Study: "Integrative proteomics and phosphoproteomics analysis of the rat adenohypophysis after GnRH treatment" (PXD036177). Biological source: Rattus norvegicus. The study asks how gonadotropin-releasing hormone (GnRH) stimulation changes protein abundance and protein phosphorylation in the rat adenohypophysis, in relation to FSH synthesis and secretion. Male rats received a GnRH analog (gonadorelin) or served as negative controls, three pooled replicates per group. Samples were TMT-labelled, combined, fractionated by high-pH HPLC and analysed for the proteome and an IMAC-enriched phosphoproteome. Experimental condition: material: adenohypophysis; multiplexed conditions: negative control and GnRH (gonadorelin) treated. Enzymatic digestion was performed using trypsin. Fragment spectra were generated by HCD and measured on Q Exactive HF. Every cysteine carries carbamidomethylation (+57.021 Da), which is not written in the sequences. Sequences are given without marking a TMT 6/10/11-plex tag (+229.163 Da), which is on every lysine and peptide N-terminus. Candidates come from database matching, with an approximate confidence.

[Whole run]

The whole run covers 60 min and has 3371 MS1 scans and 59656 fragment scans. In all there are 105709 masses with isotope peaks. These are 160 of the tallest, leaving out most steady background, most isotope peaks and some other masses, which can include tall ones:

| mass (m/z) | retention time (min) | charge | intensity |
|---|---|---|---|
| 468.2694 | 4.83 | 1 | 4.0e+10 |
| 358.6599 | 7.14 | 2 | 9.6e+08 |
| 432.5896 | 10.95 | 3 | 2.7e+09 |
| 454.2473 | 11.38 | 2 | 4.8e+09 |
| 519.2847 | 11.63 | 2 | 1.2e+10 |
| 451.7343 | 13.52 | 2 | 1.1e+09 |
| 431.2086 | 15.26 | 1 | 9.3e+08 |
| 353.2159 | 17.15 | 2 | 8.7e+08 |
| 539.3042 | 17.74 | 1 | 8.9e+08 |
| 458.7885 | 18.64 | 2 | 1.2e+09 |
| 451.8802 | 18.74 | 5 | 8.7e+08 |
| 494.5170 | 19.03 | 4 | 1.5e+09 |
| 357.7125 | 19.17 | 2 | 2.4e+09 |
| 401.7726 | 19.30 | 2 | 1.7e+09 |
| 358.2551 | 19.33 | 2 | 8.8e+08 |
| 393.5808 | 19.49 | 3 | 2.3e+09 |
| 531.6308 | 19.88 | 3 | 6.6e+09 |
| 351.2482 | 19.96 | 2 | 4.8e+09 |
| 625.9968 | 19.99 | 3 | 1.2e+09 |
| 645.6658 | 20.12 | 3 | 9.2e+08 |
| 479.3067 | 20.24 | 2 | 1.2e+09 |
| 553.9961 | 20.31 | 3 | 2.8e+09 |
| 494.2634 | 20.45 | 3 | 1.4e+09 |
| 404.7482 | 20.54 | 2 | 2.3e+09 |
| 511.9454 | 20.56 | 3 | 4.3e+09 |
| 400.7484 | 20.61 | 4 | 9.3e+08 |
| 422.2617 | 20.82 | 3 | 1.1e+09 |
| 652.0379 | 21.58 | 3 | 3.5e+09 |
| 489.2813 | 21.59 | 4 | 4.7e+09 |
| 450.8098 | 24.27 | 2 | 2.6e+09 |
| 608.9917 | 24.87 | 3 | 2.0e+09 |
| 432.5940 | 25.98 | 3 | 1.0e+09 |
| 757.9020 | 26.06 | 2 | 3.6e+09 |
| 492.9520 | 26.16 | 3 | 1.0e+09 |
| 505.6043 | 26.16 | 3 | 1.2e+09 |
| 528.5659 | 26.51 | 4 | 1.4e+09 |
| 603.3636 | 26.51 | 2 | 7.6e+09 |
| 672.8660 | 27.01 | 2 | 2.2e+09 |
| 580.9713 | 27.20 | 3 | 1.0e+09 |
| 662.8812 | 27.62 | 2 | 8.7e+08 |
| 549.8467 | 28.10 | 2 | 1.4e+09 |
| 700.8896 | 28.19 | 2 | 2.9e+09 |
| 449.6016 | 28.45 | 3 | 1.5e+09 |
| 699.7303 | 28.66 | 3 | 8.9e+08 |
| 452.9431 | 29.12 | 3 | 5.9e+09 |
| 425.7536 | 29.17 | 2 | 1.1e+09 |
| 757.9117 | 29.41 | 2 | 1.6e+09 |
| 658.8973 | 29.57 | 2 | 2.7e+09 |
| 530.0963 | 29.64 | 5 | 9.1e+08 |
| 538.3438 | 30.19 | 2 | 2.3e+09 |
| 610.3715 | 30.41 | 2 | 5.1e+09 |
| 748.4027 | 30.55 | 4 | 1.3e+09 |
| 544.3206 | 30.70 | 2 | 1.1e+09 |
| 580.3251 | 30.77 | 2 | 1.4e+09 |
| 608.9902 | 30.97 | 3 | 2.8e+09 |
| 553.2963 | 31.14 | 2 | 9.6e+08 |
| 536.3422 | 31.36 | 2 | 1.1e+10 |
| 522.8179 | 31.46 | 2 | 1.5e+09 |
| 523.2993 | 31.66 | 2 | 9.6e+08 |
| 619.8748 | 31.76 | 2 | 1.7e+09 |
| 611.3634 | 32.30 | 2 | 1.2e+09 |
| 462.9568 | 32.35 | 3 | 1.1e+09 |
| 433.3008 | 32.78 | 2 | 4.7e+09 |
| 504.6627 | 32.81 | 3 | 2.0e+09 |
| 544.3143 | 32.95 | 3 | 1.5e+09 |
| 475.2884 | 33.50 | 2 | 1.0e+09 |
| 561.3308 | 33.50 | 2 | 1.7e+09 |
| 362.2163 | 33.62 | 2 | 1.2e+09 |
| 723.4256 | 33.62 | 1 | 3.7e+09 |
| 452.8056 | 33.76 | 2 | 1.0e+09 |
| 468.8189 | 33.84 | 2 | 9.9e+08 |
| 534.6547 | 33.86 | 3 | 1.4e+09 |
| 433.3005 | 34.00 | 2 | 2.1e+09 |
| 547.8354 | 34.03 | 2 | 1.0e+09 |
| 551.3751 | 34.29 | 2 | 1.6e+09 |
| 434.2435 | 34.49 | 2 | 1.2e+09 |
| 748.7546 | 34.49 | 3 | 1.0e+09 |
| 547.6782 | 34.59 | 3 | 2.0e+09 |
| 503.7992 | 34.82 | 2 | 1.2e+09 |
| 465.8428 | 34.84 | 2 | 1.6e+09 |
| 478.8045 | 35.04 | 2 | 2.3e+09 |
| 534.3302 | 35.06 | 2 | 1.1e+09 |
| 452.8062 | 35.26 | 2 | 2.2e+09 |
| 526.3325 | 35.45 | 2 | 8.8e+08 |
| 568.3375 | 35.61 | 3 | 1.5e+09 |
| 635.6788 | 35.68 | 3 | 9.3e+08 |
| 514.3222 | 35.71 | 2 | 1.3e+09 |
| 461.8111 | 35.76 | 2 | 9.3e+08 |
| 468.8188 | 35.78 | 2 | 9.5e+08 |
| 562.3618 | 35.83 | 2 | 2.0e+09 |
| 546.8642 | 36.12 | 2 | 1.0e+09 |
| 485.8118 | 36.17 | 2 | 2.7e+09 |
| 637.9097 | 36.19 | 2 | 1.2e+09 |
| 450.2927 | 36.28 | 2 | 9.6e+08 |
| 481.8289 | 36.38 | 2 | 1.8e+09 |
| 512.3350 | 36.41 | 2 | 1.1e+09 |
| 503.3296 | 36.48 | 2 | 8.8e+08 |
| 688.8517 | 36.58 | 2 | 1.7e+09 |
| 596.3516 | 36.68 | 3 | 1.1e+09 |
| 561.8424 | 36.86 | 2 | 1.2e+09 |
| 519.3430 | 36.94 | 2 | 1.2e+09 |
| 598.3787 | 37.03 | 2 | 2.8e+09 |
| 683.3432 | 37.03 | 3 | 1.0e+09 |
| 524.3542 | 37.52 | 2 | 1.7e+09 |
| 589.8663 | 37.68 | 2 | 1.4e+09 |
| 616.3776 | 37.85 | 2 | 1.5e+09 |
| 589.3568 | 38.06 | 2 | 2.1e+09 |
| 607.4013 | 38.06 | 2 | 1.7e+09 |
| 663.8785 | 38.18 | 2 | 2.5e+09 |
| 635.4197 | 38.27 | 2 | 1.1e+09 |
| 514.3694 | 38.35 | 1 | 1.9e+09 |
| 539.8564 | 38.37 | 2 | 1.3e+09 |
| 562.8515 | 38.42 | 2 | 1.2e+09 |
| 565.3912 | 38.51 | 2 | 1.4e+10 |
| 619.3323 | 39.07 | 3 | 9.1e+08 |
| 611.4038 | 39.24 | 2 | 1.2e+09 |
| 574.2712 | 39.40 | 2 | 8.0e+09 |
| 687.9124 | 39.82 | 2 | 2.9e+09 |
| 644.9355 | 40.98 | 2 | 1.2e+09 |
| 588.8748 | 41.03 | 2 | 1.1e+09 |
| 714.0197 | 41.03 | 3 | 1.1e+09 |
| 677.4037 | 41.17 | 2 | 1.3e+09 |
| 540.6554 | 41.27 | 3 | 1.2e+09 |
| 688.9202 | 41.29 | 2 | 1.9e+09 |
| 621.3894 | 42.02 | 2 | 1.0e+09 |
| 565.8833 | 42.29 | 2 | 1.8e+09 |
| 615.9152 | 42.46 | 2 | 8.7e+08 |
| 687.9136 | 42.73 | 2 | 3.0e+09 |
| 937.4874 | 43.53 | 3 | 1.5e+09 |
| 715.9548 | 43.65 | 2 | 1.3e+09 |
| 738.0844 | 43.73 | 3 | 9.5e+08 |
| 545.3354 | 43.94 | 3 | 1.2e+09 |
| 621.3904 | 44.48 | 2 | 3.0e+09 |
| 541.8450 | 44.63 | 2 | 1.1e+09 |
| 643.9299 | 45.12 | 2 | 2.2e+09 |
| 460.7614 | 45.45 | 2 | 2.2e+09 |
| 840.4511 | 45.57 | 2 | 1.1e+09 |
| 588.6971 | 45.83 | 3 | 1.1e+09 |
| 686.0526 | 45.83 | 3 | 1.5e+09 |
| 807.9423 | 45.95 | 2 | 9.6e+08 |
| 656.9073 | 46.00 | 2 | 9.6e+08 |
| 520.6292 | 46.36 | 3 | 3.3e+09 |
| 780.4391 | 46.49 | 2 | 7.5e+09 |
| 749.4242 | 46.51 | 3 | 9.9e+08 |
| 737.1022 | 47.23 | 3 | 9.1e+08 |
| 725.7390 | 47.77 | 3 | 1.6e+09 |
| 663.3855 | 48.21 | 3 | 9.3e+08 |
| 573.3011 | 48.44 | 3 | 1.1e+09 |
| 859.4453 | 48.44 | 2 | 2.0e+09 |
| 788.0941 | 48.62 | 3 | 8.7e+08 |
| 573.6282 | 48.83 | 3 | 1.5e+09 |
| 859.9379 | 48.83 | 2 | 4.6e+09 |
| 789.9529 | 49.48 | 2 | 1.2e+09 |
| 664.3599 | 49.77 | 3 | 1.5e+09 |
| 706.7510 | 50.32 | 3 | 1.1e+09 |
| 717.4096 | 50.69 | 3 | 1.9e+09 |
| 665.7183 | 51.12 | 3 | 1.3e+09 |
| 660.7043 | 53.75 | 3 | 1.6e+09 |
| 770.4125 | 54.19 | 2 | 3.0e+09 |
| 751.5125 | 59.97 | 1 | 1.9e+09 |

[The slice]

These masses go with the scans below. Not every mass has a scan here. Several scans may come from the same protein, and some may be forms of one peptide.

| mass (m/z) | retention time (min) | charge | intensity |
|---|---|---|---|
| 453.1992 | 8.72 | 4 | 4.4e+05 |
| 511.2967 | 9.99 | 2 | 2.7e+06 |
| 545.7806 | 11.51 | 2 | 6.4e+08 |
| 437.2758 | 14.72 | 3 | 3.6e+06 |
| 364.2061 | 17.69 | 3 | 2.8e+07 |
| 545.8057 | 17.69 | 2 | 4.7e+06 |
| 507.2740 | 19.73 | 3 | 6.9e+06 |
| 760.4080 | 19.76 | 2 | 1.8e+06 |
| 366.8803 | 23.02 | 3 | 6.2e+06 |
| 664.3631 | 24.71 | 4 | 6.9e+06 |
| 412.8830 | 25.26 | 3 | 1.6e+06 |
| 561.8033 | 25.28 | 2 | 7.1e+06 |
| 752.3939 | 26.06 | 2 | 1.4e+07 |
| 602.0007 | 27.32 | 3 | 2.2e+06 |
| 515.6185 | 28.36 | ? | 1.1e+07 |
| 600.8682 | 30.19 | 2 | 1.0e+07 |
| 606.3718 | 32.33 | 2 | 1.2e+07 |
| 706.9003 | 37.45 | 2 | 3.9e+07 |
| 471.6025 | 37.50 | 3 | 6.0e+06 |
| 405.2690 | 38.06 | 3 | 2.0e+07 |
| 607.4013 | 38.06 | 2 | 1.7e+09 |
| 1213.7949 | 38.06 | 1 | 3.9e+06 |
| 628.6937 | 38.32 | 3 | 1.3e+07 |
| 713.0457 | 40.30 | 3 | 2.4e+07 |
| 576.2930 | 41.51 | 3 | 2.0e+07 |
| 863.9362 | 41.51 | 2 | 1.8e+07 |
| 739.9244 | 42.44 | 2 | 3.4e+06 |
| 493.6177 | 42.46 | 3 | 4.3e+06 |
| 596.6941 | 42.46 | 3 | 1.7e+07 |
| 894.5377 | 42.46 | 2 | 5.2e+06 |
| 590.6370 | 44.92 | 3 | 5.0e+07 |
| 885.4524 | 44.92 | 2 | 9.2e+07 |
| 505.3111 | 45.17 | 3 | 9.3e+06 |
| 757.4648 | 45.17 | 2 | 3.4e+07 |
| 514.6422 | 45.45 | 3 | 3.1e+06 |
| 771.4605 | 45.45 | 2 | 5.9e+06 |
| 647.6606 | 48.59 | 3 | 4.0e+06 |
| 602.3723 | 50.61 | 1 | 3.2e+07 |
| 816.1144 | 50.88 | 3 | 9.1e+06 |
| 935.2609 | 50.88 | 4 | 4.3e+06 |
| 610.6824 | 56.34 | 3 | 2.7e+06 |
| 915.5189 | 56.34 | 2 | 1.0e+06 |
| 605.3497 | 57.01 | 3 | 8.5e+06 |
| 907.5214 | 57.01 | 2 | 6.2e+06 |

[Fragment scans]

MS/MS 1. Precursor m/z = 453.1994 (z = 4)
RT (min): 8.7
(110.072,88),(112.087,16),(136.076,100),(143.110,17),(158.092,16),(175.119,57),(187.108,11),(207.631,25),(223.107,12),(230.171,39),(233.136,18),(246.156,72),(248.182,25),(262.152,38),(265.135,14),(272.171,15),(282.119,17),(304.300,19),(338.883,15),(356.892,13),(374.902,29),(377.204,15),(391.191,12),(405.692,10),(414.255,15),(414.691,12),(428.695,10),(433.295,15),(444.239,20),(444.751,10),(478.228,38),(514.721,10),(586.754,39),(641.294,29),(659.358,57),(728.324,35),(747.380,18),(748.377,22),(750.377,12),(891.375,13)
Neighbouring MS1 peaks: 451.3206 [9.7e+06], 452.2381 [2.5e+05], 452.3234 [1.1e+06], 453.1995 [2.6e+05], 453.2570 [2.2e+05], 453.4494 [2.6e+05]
ID: M(+15.99)M(+15.99)NGSHYSYSESR, probability 0.99
Protein: Parkinson disease protein 7 homolog (Park7, O88767)
Fragment matches: 136.076 is imm(Y), 110.072 is imm(H), 175.119 is y1, 230.171 is whole tag, 586.754 is y10^2, 478.228 is y4, 262.152 is y2, 728.324 is y6, 641.294 is y5, 282.119 is int GSH, 158.092 is y1-17, 112.087 is imm(R-17), 377.204 is b1, 891.375 is y7, 391.191 is y3, 514.721 is y8^2

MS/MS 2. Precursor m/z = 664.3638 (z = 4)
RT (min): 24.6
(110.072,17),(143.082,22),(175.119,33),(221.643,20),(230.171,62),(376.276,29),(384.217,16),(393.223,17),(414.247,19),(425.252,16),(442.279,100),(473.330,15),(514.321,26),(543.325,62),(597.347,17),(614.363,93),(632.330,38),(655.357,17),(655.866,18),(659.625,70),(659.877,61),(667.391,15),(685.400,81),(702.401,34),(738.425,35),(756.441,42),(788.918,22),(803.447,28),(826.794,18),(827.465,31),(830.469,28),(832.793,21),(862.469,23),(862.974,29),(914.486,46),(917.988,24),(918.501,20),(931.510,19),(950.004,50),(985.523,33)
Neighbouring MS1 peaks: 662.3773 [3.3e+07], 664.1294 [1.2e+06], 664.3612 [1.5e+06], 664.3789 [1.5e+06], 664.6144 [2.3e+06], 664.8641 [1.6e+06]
ID: VANTSTQTMGPR(+14.02)PAAAATAATPAVR, probability 0.30
Protein: Polyadenylate-binding protein 1 (Pabpc1, Q9EPH8), if the peptide is right
Fragment matches: 442.279 is y4, 614.363 is y6, 685.400 is y7, 230.171 is whole tag, 543.325 is y5, 914.486 is b7-17, 702.401 is b5, 175.119 is y1, 985.523 is b18^2, 862.974 is y18^2 M+1, 803.447 is b6, 514.321 is b3, 917.988 is y19-17^2, 862.469 is y18^2, 143.082 is int AA, 221.643 is y4^2, 931.510 is b7, 425.252 is y4-17, 667.391 is y7-18

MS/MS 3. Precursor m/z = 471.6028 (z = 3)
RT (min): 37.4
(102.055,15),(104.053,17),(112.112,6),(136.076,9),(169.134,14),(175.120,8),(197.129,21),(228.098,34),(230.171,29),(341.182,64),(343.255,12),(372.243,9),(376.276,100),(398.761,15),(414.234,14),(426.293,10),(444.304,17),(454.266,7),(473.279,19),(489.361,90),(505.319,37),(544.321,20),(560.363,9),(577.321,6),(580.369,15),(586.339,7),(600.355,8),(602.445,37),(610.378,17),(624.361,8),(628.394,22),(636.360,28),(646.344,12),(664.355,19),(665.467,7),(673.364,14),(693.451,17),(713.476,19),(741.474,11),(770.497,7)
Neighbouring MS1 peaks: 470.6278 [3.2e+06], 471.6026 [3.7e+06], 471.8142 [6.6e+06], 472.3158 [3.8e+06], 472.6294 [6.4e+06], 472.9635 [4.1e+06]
ID: M(+15.99)LSSIMEK, probability 0.99
Protein: Adenylate kinase isoenzyme 1 (Ak1, P39069)
Fragment matches: 376.276 is y1, 505.319 is y2, 230.171 is whole tag, 636.360 is y3, 664.355 is b4, 104.053 is imm(M), 102.055 is imm(E), 646.344 is b4-18, 426.293 is b2-64, 600.355 is b4-64, 577.321 is b3

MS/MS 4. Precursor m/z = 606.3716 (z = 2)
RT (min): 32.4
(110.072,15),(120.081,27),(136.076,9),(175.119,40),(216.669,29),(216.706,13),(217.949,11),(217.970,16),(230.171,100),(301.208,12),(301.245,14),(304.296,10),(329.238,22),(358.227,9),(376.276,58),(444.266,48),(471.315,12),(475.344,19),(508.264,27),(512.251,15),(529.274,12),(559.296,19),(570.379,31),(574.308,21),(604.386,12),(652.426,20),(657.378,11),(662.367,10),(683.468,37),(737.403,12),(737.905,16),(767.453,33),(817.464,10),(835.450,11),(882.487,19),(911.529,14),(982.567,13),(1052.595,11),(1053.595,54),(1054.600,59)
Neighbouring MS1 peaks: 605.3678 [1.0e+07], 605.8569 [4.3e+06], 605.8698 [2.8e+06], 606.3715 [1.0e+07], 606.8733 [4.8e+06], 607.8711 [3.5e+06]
ID: AGLVIPQER, probability 0.99
Protein: Large ribosomal subunit protein mL45 (Mrpl45, A0A8I5ZTB9)
Fragment matches: 230.171 is whole tag, 175.119 is y1, 683.468 is b5, 570.379 is b4, 512.251 is y4-17, 911.529 is y8, 301.208 is b1, 471.315 is b3, 529.274 is y4, 358.227 is b2

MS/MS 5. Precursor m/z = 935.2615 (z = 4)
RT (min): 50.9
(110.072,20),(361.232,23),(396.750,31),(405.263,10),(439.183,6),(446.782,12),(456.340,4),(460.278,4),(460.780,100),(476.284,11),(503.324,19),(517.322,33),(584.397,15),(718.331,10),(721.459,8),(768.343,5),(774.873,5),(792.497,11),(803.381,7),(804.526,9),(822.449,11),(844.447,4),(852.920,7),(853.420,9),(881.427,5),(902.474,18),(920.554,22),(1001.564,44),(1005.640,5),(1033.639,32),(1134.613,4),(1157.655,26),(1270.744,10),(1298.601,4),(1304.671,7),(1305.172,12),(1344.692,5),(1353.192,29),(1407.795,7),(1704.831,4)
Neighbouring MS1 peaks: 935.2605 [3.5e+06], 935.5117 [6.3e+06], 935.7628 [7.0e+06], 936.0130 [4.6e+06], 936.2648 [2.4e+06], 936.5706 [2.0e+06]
ID: LIQHAQIPPEDSEIITNMAHLGVPIVTDSTLR, probability 0.90
Protein: Syntaxin-binding protein 1 (Stxbp1, P61765)
Fragment matches: 460.780 is b6^2, 1001.564 is y9, 517.322 is b7^2, 1033.639 is b7, 396.750 is b5^2, 1353.192 is y25^2, 1157.655 is y11, 361.232 is b4^2, 920.554 is b6, 110.072 is imm(H), 902.474 is y25^3, 584.397 is b3, 1305.172 is y24^2 M+1, 476.284 is y4, 792.497 is b5, 1270.744 is y12, 721.459 is b4, 1407.795 is y13, 1304.671 is y24^2, 439.183 is int PPED, 1344.692 is y25-17^2, 1005.640 is a7, 456.340 is b2, 844.447 is b13^2

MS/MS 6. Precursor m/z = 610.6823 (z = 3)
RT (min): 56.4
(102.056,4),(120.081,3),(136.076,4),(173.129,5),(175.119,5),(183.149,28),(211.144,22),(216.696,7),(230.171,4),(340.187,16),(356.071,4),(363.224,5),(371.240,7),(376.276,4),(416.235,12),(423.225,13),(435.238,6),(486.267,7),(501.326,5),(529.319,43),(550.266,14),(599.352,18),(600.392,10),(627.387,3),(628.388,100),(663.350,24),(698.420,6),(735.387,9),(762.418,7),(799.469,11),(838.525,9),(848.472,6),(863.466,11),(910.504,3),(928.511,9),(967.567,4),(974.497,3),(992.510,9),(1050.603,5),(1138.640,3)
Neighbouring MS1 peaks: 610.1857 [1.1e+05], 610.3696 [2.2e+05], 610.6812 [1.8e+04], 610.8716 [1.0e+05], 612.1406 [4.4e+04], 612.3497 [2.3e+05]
ID: GELVPLETVLDM(+15.99)LR, probability 0.99
Protein: Adenylate kinase isoenzyme 1 (Ak1, P39069)
Fragment matches: 628.388 is b4, 529.319 is b3, 183.149 is int PL-28, 663.350 is y5, 211.144 is int PL, 599.352 is y5-64, 340.187 is int PLE, 550.266 is y4, 416.235 is b2, 863.466 is y7, 799.469 is y7-64, 600.392 is a4, 928.511 is y8-64, 992.510 is y8, 838.525 is b6, 371.240 is y3-64, 762.418 is y6, 486.267 is y4-64, 435.238 is y3, 698.420 is y6-64, 175.119 is y1, 501.326 is a3, 1050.603 is b8-18, 967.567 is b7, 230.171 is whole tag, 102.056 is imm(E), 974.497 is y8-18

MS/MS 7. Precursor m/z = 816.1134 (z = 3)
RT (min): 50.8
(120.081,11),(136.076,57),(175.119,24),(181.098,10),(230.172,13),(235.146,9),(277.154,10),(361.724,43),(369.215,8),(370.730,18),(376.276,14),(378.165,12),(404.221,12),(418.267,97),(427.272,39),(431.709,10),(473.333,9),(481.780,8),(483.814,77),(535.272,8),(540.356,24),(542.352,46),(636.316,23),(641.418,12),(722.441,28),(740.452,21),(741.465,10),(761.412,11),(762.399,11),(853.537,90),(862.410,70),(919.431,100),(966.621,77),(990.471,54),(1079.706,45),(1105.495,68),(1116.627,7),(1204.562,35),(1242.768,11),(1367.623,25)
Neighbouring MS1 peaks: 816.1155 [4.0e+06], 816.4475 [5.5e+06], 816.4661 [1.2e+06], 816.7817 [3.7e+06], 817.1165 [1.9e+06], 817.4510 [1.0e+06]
ID: IAQPTLLLYVDAGPETMTQR, probability 0.99
Protein: Adenylate kinase isoenzyme 1 (Ak1, P39069)
Fragment matches: 919.431 is y8, 853.537 is b6, 966.621 is b7, 862.410 is y7, 1105.495 is y10, 136.076 is imm(Y), 990.471 is y9, 542.352 is b3, 1079.706 is b8, 1204.562 is y11, 722.441 is b5-18, 1367.623 is y12, 175.119 is y1, 636.316 is y5, 740.452 is b5, 230.172 is whole tag, 378.165 is int YVD, 404.221 is y3, 1242.768 is b9, 431.709 is y7^2, 277.154 is int LY, 535.272 is y4

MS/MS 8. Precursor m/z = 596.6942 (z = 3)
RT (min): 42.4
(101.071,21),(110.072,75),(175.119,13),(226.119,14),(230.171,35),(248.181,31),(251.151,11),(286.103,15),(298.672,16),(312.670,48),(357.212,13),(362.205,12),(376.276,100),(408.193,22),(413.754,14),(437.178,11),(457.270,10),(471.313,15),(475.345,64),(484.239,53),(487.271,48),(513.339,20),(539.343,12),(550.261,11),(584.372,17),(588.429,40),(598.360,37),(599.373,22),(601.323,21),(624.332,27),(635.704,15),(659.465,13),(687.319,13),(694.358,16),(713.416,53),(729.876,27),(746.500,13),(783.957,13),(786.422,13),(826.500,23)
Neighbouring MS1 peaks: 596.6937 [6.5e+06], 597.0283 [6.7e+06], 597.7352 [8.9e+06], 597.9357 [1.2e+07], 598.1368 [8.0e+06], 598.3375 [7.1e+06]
ID: LGAQNLSESALVK, probability 0.99
Protein: Parkinson disease protein 7 homolog (Park7, O88767)
Fragment matches: 376.276 is y1, 475.345 is y2, 713.416 is b5, 588.429 is y3, 230.171 is whole tag, 826.500 is b6, 599.373 is b4, 101.071 is imm(Q), 471.313 is b3, 746.500 is y5, 659.465 is y4

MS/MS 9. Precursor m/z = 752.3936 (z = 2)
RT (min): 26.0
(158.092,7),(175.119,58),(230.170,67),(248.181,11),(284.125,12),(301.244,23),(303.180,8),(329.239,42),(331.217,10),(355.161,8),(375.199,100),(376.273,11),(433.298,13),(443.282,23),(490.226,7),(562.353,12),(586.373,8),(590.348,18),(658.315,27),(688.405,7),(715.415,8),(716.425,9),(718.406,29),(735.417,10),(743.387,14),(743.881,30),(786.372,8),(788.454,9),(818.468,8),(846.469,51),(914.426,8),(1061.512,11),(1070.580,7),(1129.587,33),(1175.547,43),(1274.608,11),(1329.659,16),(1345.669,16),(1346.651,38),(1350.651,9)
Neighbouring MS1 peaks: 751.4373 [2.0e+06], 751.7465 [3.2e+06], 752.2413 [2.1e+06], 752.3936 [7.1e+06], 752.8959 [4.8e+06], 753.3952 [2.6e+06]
ID: VNFQQPADAER, probability 0.99
Protein: Polyadenylate-binding protein 1 (Pabpc1, Q9EPH8)
Fragment matches: 375.199 is y3, 230.170 is whole tag, 175.119 is y1, 846.469 is b5, 1175.547 is y10, 329.239 is b1, 1129.587 is b8, 743.881 is precursor-17^2, 718.406 is b4, 658.315 is y6, 301.244 is a1, 443.282 is b2, 590.348 is b3, 1329.659 is b10, 743.387 is precursor-18^2, 562.353 is a3, 284.125 is int PAD, 1061.512 is y9, 914.426 is y8, 818.468 is a5, 786.372 is y7, 355.161 is int PADA, 490.226 is y4, 158.092 is y1-17

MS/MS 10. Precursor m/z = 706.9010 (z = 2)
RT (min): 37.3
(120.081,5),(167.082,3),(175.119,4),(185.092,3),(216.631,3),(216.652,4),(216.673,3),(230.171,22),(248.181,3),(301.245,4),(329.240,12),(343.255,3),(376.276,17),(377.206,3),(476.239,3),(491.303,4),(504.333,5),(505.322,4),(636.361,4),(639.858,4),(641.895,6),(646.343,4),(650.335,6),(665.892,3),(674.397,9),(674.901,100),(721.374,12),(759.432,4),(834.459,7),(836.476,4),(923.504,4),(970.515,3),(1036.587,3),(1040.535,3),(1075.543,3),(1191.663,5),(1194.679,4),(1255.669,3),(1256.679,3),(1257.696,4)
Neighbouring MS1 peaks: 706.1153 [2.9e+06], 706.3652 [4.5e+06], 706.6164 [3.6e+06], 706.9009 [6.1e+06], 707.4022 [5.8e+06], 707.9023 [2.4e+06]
The same neutral mass as scan 3, in a different charge state and at about the same time. The peaks in common include scan 3's y1, y2 and y3.
ID: M(+15.99)LSSIMEK, probability 0.99
Protein: Adenylate kinase isoenzyme 1 (Ak1, P39069)
Fragment matches: 674.901 is precursor-64^2, 230.171 is whole tag, 376.276 is y1, 646.343 is b4-18, 836.476 is y5, 636.361 is y3, 505.322 is y2, 759.432 is b5-18, 923.504 is y6, 1036.587 is y7, 377.206 is b1

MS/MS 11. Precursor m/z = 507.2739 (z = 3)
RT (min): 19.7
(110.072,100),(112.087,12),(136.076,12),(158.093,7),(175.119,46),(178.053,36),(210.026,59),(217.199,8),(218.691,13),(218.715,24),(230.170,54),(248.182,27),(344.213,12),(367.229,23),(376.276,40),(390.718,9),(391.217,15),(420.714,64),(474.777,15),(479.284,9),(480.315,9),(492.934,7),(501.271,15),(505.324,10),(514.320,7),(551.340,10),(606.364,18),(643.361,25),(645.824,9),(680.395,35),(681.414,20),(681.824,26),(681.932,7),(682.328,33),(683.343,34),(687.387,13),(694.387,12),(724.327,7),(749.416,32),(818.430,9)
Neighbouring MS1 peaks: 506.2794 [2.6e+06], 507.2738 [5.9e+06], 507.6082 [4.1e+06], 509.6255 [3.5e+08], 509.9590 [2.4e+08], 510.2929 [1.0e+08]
ID: HIAEVSQEVTR + a sodium ion in place of a proton (+21.982 Da) (site open), probability 0.90
Protein: Syntaxin-binding protein 1 (Stxbp1, P61765)
Fragment matches: 110.072 is imm(H), 420.714 is y7^2, 230.170 is whole tag, 175.119 is y1, 680.395 is b4, 367.229 is b1, 501.271 is precursor-18^3, 112.087 is imm(R-17), 480.315 is b2, 724.327 is y6-17, 158.093 is y1-17

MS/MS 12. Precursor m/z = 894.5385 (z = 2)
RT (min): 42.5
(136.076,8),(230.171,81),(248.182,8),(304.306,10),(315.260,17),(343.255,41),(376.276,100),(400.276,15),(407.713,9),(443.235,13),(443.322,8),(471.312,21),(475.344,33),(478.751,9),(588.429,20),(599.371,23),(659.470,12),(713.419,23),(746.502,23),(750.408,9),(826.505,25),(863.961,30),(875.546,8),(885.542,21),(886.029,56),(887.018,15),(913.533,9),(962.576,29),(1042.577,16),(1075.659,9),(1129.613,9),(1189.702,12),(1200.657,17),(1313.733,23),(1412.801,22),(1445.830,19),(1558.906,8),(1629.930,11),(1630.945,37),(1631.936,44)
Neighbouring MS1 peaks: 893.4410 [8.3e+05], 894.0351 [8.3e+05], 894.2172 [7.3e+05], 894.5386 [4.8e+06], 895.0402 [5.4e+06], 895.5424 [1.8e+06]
The same neutral mass as scan 8, in a different charge state and at about the same time. Recurring here: that scan's b4, b5, b6, y1, y2, y3, y4 and y5.
ID: LGAQNLSESALVK, probability 0.99
Protein: Parkinson disease protein 7 homolog (Park7, O88767)
Fragment matches: 376.276 is y1, 230.171 is whole tag, 886.029 is precursor-17^2, 343.255 is b1, 475.344 is y2, 962.576 is y7, 826.505 is b6, 599.371 is b4, 746.502 is y5, 1313.733 is b11, 713.419 is b5, 1412.801 is b12, 885.542 is precursor-18^2, 471.312 is b3, 588.429 is y3, 1445.830 is y12, 315.260 is a1, 1200.657 is b10, 1042.577 is b8, 400.276 is b2, 1189.702 is y9, 659.470 is y4, 913.533 is b7, 1129.613 is b9, 1075.659 is y8, 443.322 is a3, 875.546 is y6

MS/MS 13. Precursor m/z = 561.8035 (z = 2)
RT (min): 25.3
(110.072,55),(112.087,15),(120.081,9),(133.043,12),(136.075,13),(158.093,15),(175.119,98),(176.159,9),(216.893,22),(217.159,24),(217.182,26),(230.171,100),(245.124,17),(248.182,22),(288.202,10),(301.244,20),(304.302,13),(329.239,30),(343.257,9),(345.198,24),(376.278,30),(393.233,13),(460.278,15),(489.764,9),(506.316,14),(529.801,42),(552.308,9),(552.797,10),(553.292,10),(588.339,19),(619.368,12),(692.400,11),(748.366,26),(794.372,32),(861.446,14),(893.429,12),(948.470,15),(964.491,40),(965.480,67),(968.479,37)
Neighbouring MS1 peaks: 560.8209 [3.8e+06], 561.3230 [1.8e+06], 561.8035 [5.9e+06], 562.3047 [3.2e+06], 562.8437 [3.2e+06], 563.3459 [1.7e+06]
ID: VMQCLSR, probability 0.99
Protein: Telomeric repeat-binding factor (Terf2, D3ZJF7)
Fragment matches: 230.171 is whole tag, 175.119 is y1, 794.372 is y6, 329.239 is b1, 748.366 is b4, 301.244 is a1, 588.339 is b3, 245.124 is y2-17, 158.093 is y1-17, 112.087 is imm(R-17), 460.278 is b2, 948.470 is b6, 861.446 is b5, 133.043 is imm(C(cam)), 553.292 is precursor-17^2, 552.797 is precursor-18^2

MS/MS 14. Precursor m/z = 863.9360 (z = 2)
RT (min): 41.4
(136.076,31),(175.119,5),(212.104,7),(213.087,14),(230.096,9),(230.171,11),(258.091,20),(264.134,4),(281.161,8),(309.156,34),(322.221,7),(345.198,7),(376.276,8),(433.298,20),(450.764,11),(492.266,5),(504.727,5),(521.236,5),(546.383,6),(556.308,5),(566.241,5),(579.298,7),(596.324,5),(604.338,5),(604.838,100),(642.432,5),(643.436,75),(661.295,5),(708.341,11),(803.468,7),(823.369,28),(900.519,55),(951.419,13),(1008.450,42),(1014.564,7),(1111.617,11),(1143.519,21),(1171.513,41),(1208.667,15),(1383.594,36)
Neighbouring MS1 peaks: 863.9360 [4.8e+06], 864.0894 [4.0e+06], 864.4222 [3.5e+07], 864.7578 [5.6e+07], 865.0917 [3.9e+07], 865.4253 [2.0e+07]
ID: AVFQYIDENQDR, probability 0.60
Protein: Cytosolic non-specific dipeptidase (Cndp2, Q6Q0N1), if the peptide is right
Fragment matches: 136.076 is imm(Y), 230.171 is whole tag, 175.119 is y1, 661.295 is y5
Further peaks fit a co-eluting peptide: DFSEDQGYPDPPNPCPLGK, charge 3, m/z 864.42; its peaks: 376.276 is y1, 433.298 is y2, 492.266 is b2, 546.383 is y3, 579.298 is b3, 643.436 is y4, 708.341 is b4, 803.468 is y5, 823.369 is b5, 900.519 is y6, 951.419 is b6, 1008.450 is b7, 1014.564 is y7, 1111.617 is y8, 1171.513 is b8, 1208.667 is y9, 1383.594 is b10

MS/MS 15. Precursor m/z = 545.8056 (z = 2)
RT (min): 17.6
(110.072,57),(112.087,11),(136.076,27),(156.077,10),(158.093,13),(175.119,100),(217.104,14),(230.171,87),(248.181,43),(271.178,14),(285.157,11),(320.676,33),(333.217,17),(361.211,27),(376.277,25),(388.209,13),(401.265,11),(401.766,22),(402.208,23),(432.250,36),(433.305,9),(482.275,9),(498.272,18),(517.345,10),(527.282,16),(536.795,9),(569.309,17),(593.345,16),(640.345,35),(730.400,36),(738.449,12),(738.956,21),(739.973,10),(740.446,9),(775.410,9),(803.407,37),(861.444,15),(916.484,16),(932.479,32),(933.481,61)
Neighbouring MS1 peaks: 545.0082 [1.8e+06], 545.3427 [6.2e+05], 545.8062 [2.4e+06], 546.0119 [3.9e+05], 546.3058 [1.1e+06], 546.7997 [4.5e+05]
ID: MHAAYIR, probability 0.99
Protein: NADH dehydrogenase [ubiquinone] iron-sulfur protein 2, mitochondrial (Ndufs2, Q641Y2)
Fragment matches: 175.119 is y1, 230.171 is whole tag, 110.072 is imm(H), 803.407 is b5, 730.400 is y6, 640.345 is b4, 320.676 is b4^2, 136.076 is imm(Y), 361.211 is b1, 402.208 is b5^2, 498.272 is b2, 569.309 is b3, 333.217 is a1, 593.345 is y5, 271.178 is y2-17, 158.093 is y1-17, 112.087 is imm(R-17), 775.410 is a5

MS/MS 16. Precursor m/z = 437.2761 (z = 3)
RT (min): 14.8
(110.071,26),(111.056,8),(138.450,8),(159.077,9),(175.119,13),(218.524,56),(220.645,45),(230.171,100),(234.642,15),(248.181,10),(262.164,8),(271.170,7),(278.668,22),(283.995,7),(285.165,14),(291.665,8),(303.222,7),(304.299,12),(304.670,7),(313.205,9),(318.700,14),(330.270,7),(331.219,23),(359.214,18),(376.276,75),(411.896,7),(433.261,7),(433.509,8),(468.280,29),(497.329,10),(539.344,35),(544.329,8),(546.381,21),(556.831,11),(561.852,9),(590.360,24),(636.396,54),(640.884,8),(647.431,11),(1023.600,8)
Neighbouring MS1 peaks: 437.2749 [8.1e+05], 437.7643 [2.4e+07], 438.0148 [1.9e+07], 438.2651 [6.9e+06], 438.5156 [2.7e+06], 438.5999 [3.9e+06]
ID: unknown

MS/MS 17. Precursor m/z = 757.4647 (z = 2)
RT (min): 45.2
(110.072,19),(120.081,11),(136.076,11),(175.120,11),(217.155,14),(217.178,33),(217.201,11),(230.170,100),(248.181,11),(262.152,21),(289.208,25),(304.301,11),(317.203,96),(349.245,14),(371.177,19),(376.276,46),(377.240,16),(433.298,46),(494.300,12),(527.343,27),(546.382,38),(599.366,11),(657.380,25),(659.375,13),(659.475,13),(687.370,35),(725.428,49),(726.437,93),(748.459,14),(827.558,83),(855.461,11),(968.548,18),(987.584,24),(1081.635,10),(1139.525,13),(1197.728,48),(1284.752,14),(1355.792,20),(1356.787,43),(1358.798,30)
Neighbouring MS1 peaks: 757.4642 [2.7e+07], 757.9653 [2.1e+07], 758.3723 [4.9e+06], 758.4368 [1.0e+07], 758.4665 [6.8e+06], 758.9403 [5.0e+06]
ID: SPICPALLGK, probability 0.99
Protein: NAD-dependent protein deacylase sirtuin-5, mitochondrial (Sirt5, Q68FX9)
Fragment matches: 230.170 is whole tag, 317.203 is b1, 827.558 is y6, 1197.728 is y9, 376.276 is y1, 433.298 is y2, 546.382 is y3, 687.370 is b4, 527.343 is b3, 289.208 is a1, 987.584 is y7, 371.177 is int PIC, 968.548 is b7, 748.459 is precursor-18^2, 659.375 is a4, 494.300 is y7^2, 599.366 is y9^2, 855.461 is b6, 1081.635 is b8

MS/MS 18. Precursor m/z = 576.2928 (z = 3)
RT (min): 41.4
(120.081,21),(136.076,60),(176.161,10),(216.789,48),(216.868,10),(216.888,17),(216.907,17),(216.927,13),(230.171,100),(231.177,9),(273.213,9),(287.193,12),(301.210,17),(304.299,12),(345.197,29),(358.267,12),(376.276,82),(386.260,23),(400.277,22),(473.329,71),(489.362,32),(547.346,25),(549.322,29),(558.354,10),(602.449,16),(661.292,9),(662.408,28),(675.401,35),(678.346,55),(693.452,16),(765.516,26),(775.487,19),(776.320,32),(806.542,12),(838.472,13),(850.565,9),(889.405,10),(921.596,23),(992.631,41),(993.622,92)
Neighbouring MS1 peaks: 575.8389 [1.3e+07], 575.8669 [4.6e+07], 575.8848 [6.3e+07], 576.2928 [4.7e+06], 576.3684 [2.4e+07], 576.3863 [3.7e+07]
ID: AVFQYIDENQDR, probability 0.99
Protein: Cytosolic non-specific dipeptidase (Cndp2, Q6Q0N1)
Fragment matches: 230.171 is whole tag, 136.076 is imm(Y), 675.401 is b4, 776.320 is y6, 547.346 is b3, 400.277 is b2, 120.081 is imm(F), 301.210 is b1, 838.472 is b5, 889.405 is y7, 273.213 is a1, 661.292 is y5

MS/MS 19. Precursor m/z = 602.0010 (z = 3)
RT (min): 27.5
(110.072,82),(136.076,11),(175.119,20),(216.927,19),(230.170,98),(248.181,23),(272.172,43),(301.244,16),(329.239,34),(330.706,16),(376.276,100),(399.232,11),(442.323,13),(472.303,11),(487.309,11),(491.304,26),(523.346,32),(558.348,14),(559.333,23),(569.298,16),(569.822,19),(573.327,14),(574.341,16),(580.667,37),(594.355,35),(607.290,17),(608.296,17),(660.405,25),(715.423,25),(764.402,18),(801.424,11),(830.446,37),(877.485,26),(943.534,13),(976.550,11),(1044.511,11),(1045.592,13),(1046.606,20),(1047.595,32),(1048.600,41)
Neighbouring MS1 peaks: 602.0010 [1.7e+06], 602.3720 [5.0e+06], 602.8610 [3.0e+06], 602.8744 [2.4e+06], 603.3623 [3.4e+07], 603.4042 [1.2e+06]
ID: TSM(+15.99)ESLIHHFK, probability 0.90
Protein: NADH dehydrogenase [ubiquinone] iron-sulfur protein 2, mitochondrial (Ndufs2, Q641Y2)
Fragment matches: 376.276 is y1, 230.170 is whole tag, 110.072 is imm(H), 580.667 is precursor-64^3, 830.446 is b6-64, 523.346 is y2, 660.405 is y3, 330.706 is y3^2, 943.534 is b7-64, 399.232 is y4^2

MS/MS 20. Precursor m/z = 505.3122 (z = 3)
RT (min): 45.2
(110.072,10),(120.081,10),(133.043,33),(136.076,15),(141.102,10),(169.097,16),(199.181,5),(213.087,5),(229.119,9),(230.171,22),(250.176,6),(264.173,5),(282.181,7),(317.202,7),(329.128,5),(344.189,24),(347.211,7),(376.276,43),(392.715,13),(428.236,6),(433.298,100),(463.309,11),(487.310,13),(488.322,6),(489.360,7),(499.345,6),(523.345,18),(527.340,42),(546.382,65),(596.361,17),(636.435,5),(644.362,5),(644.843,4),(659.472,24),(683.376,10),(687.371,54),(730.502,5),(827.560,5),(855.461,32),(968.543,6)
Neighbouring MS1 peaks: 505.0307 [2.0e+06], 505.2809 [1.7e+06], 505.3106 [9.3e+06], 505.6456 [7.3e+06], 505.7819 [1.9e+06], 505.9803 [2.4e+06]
The same neutral mass as scan 17, at another charge and at about the same time. Recurring here: scan 17's b3, b4, b6, b7, y1, y2, y3 and y6.
ID: SPICPALLGK, probability 0.99
Protein: NAD-dependent protein deacylase sirtuin-5, mitochondrial (Sirt5, Q68FX9)
Fragment matches: 433.298 is y2, 546.382 is y3, 687.371 is b4, 376.276 is y1, 527.340 is b3, 133.043 is imm(C(cam)), 855.461 is b6, 659.472 is y4, 230.171 is whole tag, 169.097 is int PA, 141.102 is int PA-28, 282.181 is int PAL, 317.202 is b1, 499.345 is a3, 968.543 is b7, 329.128 is int CPA, 827.560 is y6, 730.502 is y5

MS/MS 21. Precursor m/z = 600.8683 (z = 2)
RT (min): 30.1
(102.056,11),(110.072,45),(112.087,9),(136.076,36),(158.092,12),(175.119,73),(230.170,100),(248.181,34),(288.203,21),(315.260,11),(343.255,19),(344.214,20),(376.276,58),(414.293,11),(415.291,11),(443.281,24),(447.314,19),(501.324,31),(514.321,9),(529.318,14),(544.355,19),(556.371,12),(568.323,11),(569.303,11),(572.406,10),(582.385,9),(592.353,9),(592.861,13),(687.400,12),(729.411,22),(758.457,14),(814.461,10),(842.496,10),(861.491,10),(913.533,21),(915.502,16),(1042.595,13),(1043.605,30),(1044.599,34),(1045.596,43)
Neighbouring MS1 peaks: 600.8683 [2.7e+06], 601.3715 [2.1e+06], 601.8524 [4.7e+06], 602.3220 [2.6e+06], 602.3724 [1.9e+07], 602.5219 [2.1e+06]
ID: NVASQLAIR, probability 0.99
Protein: Large ribosomal subunit protein mL45 (Mrpl45, A0A8I5ZTB9)
Fragment matches: 230.170 is whole tag, 175.119 is y1, 443.281 is b2, 729.411 is b5, 288.203 is y2, 913.533 is b7, 344.214 is b1, 758.457 is y7, 158.092 is y1-17, 415.291 is a2, 842.496 is b6, 514.321 is b3, 112.087 is imm(R-17), 592.353 is precursor-17^2

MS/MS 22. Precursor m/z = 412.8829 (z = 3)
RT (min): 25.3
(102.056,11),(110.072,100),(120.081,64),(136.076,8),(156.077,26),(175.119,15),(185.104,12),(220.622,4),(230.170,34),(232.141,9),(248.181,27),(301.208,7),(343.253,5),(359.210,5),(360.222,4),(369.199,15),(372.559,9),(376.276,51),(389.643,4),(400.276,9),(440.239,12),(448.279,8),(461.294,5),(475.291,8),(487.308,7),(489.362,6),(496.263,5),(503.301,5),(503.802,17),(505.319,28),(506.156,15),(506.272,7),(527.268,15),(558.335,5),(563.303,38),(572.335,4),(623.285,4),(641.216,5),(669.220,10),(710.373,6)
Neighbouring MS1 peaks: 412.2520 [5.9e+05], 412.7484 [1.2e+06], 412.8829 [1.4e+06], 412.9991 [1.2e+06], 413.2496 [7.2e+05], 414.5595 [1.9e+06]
ID: AFDFSAHGR, probability 0.99
Protein: tRNA pseudouridine(38/39) synthase (Pus3, A6JYL0)
Fragment matches: 110.072 is imm(H), 120.081 is imm(F), 563.303 is b3, 230.170 is whole tag, 369.199 is y3, 527.268 is y5, 175.119 is y1, 440.239 is y4, 185.104 is y3^2, 232.141 is y2, 448.279 is b2, 301.208 is b1, 710.373 is b4, 220.622 is y4^2

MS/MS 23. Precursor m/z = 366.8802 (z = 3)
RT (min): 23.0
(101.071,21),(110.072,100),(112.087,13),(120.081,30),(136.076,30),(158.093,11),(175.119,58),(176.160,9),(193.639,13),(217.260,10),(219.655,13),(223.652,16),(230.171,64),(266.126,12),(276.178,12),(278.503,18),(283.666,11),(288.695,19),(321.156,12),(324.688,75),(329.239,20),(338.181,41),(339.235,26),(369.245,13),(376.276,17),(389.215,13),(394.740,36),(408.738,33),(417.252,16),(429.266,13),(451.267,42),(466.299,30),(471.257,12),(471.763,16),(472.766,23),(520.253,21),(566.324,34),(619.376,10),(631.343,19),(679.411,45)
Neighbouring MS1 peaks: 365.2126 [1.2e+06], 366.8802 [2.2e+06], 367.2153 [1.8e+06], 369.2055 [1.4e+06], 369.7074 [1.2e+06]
ID: VHLMVDR, probability 0.60
Protein: Ectonucleotide pyrophosphatase/phosphodiesterase family member 3 (Enpp3, P97675), if the peptide is right
Fragment matches: 110.072 is imm(H), 230.171 is whole tag, 175.119 is y1, 466.299 is b2, 520.253 is y4, 329.239 is b1, 389.215 is y3, 112.087 is imm(R-17), 158.093 is y1-17

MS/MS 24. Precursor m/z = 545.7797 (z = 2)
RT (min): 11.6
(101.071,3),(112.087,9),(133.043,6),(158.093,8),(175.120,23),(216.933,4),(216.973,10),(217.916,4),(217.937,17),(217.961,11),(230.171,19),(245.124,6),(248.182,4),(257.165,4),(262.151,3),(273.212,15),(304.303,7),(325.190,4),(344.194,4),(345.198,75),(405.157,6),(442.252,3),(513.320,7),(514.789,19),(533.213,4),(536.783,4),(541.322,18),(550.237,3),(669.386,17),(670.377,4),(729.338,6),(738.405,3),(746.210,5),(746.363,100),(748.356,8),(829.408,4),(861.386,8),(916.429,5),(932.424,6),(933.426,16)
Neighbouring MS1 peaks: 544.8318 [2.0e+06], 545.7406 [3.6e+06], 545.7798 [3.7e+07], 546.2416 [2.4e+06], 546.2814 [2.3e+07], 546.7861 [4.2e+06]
ID: DPVQCSR, probability 0.99
Protein: Parkinson disease protein 7 homolog (Park7, O88767)
Fragment matches: 746.363 is y6, 345.198 is b1, 175.120 is y1, 230.171 is whole tag, 541.322 is b3, 669.386 is b4, 112.087 is imm(R-17), 158.093 is y1-17, 513.320 is a3, 729.338 is y6-17, 245.124 is y2-17, 133.043 is imm(C(cam)), 405.157 is y3-17, 916.429 is b6, 536.783 is precursor-18^2, 533.213 is y4-17, 829.408 is b5, 325.190 is int PVQ, 101.071 is imm(Q), 262.151 is y2, 442.252 is b2, 550.237 is y4

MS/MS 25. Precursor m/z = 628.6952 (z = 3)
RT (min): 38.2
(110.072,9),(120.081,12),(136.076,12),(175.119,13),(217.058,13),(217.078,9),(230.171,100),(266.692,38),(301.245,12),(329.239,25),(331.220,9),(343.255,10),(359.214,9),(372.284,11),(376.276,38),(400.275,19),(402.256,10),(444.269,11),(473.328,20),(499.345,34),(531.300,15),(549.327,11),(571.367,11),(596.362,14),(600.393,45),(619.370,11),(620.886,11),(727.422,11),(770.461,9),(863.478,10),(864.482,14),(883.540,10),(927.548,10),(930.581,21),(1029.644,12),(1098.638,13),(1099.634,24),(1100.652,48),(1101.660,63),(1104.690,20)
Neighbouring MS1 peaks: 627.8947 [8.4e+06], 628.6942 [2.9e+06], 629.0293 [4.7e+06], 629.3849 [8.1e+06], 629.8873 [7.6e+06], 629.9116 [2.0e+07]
ID: ATEPVISFYDKR, probability 0.80
Protein: Adenylate kinase isoenzyme 1 (Ak1, P39069), if the peptide is right
Fragment matches: 230.171 is whole tag, 266.692 is y2^2, 531.300 is b3, 175.119 is y1, 136.076 is imm(Y), 120.081 is imm(F), 727.422 is b5, 402.256 is b2, 927.548 is b7

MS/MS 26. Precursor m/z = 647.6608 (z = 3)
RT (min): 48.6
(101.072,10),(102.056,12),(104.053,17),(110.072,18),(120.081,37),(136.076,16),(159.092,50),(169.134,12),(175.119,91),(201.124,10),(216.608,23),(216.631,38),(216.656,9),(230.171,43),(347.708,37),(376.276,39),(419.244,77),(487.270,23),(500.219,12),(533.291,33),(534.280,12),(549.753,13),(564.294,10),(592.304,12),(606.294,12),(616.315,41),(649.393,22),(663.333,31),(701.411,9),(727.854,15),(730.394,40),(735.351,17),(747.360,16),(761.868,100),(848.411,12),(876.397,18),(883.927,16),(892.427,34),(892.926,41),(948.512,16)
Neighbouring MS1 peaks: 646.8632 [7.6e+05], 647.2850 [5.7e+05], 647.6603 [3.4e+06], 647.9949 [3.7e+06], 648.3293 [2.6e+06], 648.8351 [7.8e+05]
ID: no reliable match

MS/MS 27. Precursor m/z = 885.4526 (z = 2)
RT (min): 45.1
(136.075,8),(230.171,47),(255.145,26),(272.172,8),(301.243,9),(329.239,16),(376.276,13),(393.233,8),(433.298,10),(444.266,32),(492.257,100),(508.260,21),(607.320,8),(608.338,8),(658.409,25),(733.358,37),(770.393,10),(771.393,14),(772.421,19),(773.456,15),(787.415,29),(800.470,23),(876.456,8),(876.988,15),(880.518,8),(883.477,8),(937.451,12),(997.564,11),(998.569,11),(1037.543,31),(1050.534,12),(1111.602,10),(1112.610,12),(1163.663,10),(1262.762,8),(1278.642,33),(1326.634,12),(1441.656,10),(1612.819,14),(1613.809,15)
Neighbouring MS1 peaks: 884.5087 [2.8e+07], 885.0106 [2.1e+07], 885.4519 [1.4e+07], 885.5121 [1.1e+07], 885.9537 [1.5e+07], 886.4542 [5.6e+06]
ID: VDSSN(+0.98)GFLIDGYPR, probability 0.99
Protein: Adenylate kinase isoenzyme 1 (Ak1, P39069)
Fragment matches: 492.257 is y4, 230.171 is whole tag, 733.358 is b5, 1278.642 is b10, 444.266 is b2, 1037.543 is y9, 255.145 is y2-17, 329.239 is b1, 937.451 is b7, 1326.634 is y12, 1050.534 is b8, 1441.656 is y13, 301.243 is a1, 272.172 is y2, 136.075 is imm(Y)

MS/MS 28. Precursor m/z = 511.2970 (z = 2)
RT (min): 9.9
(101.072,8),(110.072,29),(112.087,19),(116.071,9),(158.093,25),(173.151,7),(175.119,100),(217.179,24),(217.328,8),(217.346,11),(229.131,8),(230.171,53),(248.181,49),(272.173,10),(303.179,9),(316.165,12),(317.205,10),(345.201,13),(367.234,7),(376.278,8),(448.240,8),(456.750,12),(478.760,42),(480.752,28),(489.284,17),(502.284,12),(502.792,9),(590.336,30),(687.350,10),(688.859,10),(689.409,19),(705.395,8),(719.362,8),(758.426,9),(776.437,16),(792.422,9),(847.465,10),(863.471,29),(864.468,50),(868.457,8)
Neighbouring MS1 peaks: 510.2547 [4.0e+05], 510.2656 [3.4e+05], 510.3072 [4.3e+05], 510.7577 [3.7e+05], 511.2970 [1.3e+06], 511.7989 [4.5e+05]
ID: STTAVSAR, probability 0.98
Protein: Syntaxin-binding protein 1 (Stxbp1, P61765)
Fragment matches: 175.119 is y1, 230.171 is whole tag, 590.336 is b4, 158.093 is y1-17, 689.409 is b5, 112.087 is imm(R-17), 776.437 is b6, 316.165 is y3-17, 502.284 is precursor-18^2, 847.465 is b7, 317.205 is b1, 502.792 is precursor-17^2, 758.426 is b6-18, 705.395 is y7, 229.131 is y2-17

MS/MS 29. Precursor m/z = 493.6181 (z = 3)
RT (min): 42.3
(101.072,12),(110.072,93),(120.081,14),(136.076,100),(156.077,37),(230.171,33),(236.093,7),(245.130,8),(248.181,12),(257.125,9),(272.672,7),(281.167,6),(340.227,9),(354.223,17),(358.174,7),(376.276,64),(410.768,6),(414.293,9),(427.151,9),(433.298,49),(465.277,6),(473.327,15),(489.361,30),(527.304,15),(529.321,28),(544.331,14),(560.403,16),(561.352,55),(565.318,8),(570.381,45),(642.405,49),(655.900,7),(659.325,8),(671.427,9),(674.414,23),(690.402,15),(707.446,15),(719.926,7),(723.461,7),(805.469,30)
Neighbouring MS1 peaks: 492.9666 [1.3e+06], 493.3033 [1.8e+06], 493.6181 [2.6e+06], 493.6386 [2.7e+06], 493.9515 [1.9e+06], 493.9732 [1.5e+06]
ID: ILNHIMAVTTH, probability 0.99
Protein: NADH dehydrogenase [ubiquinone] iron-sulfur protein 2, mitochondrial (Ndufs2, Q641Y2)
Fragment matches: 110.072 is imm(H), 570.381 is b3, 156.077 is y1, 230.171 is whole tag, 354.223 is b4^2, 707.446 is b4, 257.125 is y2, 659.325 is y6, 358.174 is y3, 410.768 is b5^2

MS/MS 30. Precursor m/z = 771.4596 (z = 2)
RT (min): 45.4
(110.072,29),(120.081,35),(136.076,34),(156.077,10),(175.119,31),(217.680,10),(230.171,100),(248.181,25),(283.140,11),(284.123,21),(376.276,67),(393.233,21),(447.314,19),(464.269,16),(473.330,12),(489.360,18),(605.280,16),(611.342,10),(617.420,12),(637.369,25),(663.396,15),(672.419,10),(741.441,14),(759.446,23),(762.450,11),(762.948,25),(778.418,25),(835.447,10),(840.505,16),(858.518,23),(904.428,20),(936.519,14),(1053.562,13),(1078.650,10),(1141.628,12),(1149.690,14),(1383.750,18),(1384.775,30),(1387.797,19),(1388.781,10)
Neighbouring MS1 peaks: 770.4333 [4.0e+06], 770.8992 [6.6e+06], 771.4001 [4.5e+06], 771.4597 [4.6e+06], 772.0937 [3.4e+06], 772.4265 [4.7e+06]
ID: YAFNSLQLK, probability 0.99
Protein: Inositol polyphosphate-4-phosphatase type I A (Inpp4a, Q62784)
Fragment matches: 230.171 is whole tag, 376.276 is y1, 120.081 is imm(F), 136.076 is imm(Y), 762.948 is precursor-17^2, 393.233 is b1, 489.360 is y2, 464.269 is b2, 1149.690 is y8, 1053.562 is b7, 617.420 is y3, 762.450 is precursor-18^2, 611.342 is b3, 1078.650 is y7
Further peaks fit a co-eluting peptide: TVELSVPADPANLDSEAK, charge 3, m/z 772.09; its peaks: 447.314 is y2, 672.419 is b4, 759.446 is b5, 778.418 is y5, 858.518 is b6, 1141.628 is b9

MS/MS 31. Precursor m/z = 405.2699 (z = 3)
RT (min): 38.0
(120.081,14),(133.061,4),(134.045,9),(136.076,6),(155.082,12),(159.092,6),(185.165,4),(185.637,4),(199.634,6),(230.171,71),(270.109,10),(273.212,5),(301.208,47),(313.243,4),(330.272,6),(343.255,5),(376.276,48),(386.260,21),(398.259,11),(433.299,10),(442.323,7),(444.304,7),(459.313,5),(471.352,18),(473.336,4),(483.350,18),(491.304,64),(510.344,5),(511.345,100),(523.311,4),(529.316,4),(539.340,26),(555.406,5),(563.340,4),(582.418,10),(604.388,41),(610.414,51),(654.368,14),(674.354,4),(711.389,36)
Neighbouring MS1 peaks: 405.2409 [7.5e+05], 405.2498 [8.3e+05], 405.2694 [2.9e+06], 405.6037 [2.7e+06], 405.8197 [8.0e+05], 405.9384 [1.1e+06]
ID: APLVLKD, probability 0.99
Protein: Parkinson disease protein 7 homolog (Park7, O88767)
Fragment matches: 511.345 is b3, 230.171 is whole tag, 491.304 is y2, 610.414 is b4, 301.208 is b1, 604.388 is y3, 471.352 is int LK, 483.350 is a3, 398.259 is b2, 582.418 is a4, 134.045 is y1, 273.212 is a1

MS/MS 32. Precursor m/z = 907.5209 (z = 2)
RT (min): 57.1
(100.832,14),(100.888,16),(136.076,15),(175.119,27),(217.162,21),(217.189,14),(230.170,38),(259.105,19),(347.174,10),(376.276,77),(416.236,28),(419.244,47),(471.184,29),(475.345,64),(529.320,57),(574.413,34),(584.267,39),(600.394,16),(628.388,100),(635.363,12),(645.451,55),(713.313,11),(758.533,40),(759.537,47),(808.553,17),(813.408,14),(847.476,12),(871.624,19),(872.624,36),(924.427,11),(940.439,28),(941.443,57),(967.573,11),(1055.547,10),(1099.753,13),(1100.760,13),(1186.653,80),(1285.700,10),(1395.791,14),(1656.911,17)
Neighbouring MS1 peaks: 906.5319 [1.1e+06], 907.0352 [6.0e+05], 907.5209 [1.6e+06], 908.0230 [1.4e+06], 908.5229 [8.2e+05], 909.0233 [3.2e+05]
Compared with scan 6, this peptide measures about 16.00 Da lighter. The peaks in common include scan 6's b2, b3, b4, b7 and y1. Shifted by that mass: that scan's y3 to 419.244, y7 to 847.476.
ID: GELVPLETVLDMLR, probability 0.90
Protein: Adenylate kinase isoenzyme 1 (Ak1, P39069)
Fragment matches: 628.388 is b4, 1186.653 is y10, 529.320 is b3, 419.244 is y3, 230.170 is whole tag, 416.236 is b2, 175.119 is y1, 600.394 is a4, 1395.791 is b11, 847.476 is y7, 967.573 is b7

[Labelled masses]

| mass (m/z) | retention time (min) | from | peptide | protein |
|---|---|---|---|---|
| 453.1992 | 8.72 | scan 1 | M(+15.99)M(+15.99)NGSHYSYSESR | Park7 |
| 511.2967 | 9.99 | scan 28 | STTAVSAR | Stxbp1 |
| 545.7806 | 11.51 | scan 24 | DPVQCSR | Park7 |
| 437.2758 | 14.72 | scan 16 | unlabelled | - |
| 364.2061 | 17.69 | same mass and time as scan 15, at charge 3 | MHAAYIR | Ndufs2 |
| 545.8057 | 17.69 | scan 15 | MHAAYIR | Ndufs2 |
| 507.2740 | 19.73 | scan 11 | HIAEVSQEVTR with a sodium ion in place of a proton (+21.982 Da) (unlocalised) | Stxbp1 |
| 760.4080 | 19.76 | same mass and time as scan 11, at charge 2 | HIAEVSQEVTR, carrying a sodium ion in place of a proton (+21.982 Da) at an undetermined site | Stxbp1 |
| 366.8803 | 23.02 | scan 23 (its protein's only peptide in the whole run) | VHLMVDR (uncertain) | Enpp3, if the peptide is right (rests on one peptide) |
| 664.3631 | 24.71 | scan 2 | VANTSTQTMGPR(+14.02)PAAAATAATPAVR (only a guess) | Pabpc1, if the peptide is right |
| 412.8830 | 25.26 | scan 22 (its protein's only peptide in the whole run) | AFDFSAHGR | Pus3 (rests on one peptide) |
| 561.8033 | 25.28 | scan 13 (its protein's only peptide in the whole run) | VMQCLSR | Terf2 (rests on one peptide) |
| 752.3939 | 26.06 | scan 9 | VNFQQPADAER | Pabpc1 |
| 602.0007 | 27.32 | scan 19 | TSM(+15.99)ESLIHHFK | Ndufs2 |
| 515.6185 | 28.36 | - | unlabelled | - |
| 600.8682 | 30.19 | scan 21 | NVASQLAIR | Mrpl45 |
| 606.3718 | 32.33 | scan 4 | AGLVIPQER | Mrpl45 |
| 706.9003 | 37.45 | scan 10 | M(+15.99)LSSIMEK | Ak1 |
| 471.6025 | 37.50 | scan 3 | M(+15.99)LSSIMEK | Ak1 |
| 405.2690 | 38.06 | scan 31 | APLVLKD | Park7 |
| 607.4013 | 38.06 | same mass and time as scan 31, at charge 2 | APLVLKD | Park7 |
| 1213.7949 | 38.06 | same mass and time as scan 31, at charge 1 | APLVLKD | Park7 |
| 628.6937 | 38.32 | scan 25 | ATEPVISFYDKR (uncertain) | Ak1, if the peptide is right |
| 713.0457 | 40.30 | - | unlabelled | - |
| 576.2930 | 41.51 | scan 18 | AVFQYIDENQDR | Cndp2 |
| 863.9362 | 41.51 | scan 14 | AVFQYIDENQDR (uncertain) | Cndp2, if the peptide is right |
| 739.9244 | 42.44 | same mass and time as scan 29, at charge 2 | ILNHIMAVTTH | Ndufs2 |
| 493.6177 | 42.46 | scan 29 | ILNHIMAVTTH | Ndufs2 |
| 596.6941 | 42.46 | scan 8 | LGAQNLSESALVK | Park7 |
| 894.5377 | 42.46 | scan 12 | LGAQNLSESALVK | Park7 |
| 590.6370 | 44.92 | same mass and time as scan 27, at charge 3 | VDSSN(+0.98)GFLIDGYPR | Ak1 |
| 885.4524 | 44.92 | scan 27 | VDSSN(+0.98)GFLIDGYPR | Ak1 |
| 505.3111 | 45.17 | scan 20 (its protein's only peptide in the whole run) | SPICPALLGK | Sirt5 (rests on one peptide) |
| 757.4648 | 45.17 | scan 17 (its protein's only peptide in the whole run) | SPICPALLGK | Sirt5 (rests on one peptide) |
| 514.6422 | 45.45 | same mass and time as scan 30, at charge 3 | YAFNSLQLK | Inpp4a |
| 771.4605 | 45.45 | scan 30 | YAFNSLQLK | Inpp4a |
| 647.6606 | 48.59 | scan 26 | unlabelled | - |
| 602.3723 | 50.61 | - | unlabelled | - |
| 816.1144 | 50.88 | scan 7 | IAQPTLLLYVDAGPETMTQR | Ak1 |
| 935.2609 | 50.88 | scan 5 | LIQHAQIPPEDSEIITNMAHLGVPIVTDSTLR | Stxbp1 |
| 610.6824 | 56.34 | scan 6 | GELVPLETVLDM(+15.99)LR | Ak1 |
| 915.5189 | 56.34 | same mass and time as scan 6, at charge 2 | GELVPLETVLDM(+15.99)LR | Ak1 |
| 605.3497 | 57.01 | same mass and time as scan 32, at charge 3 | GELVPLETVLDMLR | Ak1 |
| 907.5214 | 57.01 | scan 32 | GELVPLETVLDMLR | Ak1 |

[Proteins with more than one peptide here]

- Scans 1, 8, 12, 24 and 31: 4 peptides of Parkinson disease protein 7 homolog (Park7, O88767). These scans cover residues 42-48, 77-89, 133-145 and 183-189 of its 189 residues.
- Scans 3, 6, 7, 10, 27 and 32: 4 peptides of Adenylate kinase isoenzyme 1 (Ak1, P39069). These scans cover residues 56-77, 84-97 and 109-128 of its 194 residues. Scan 25 may belong here too.
- Scans 4 and 21: 2 peptides of Large ribosomal subunit protein mL45 (Mrpl45, A0A8I5ZTB9). These scans cover residues 63-71 and 115-123 of its 308 residues.
- Scans 5, 11 and 28: 3 peptides of Syntaxin-binding protein 1 (Stxbp1, P61765). These scans cover residues 295-305, 426-457 and 511-518 of its 594 residues.
- Scans 15, 19 and 29: 3 peptides of NADH dehydrogenase [ubiquinone] iron-sulfur protein 2, mitochondrial (Ndufs2, Q641Y2). These scans cover residues 180-190, 222-228 and 373-383 of its 463 residues.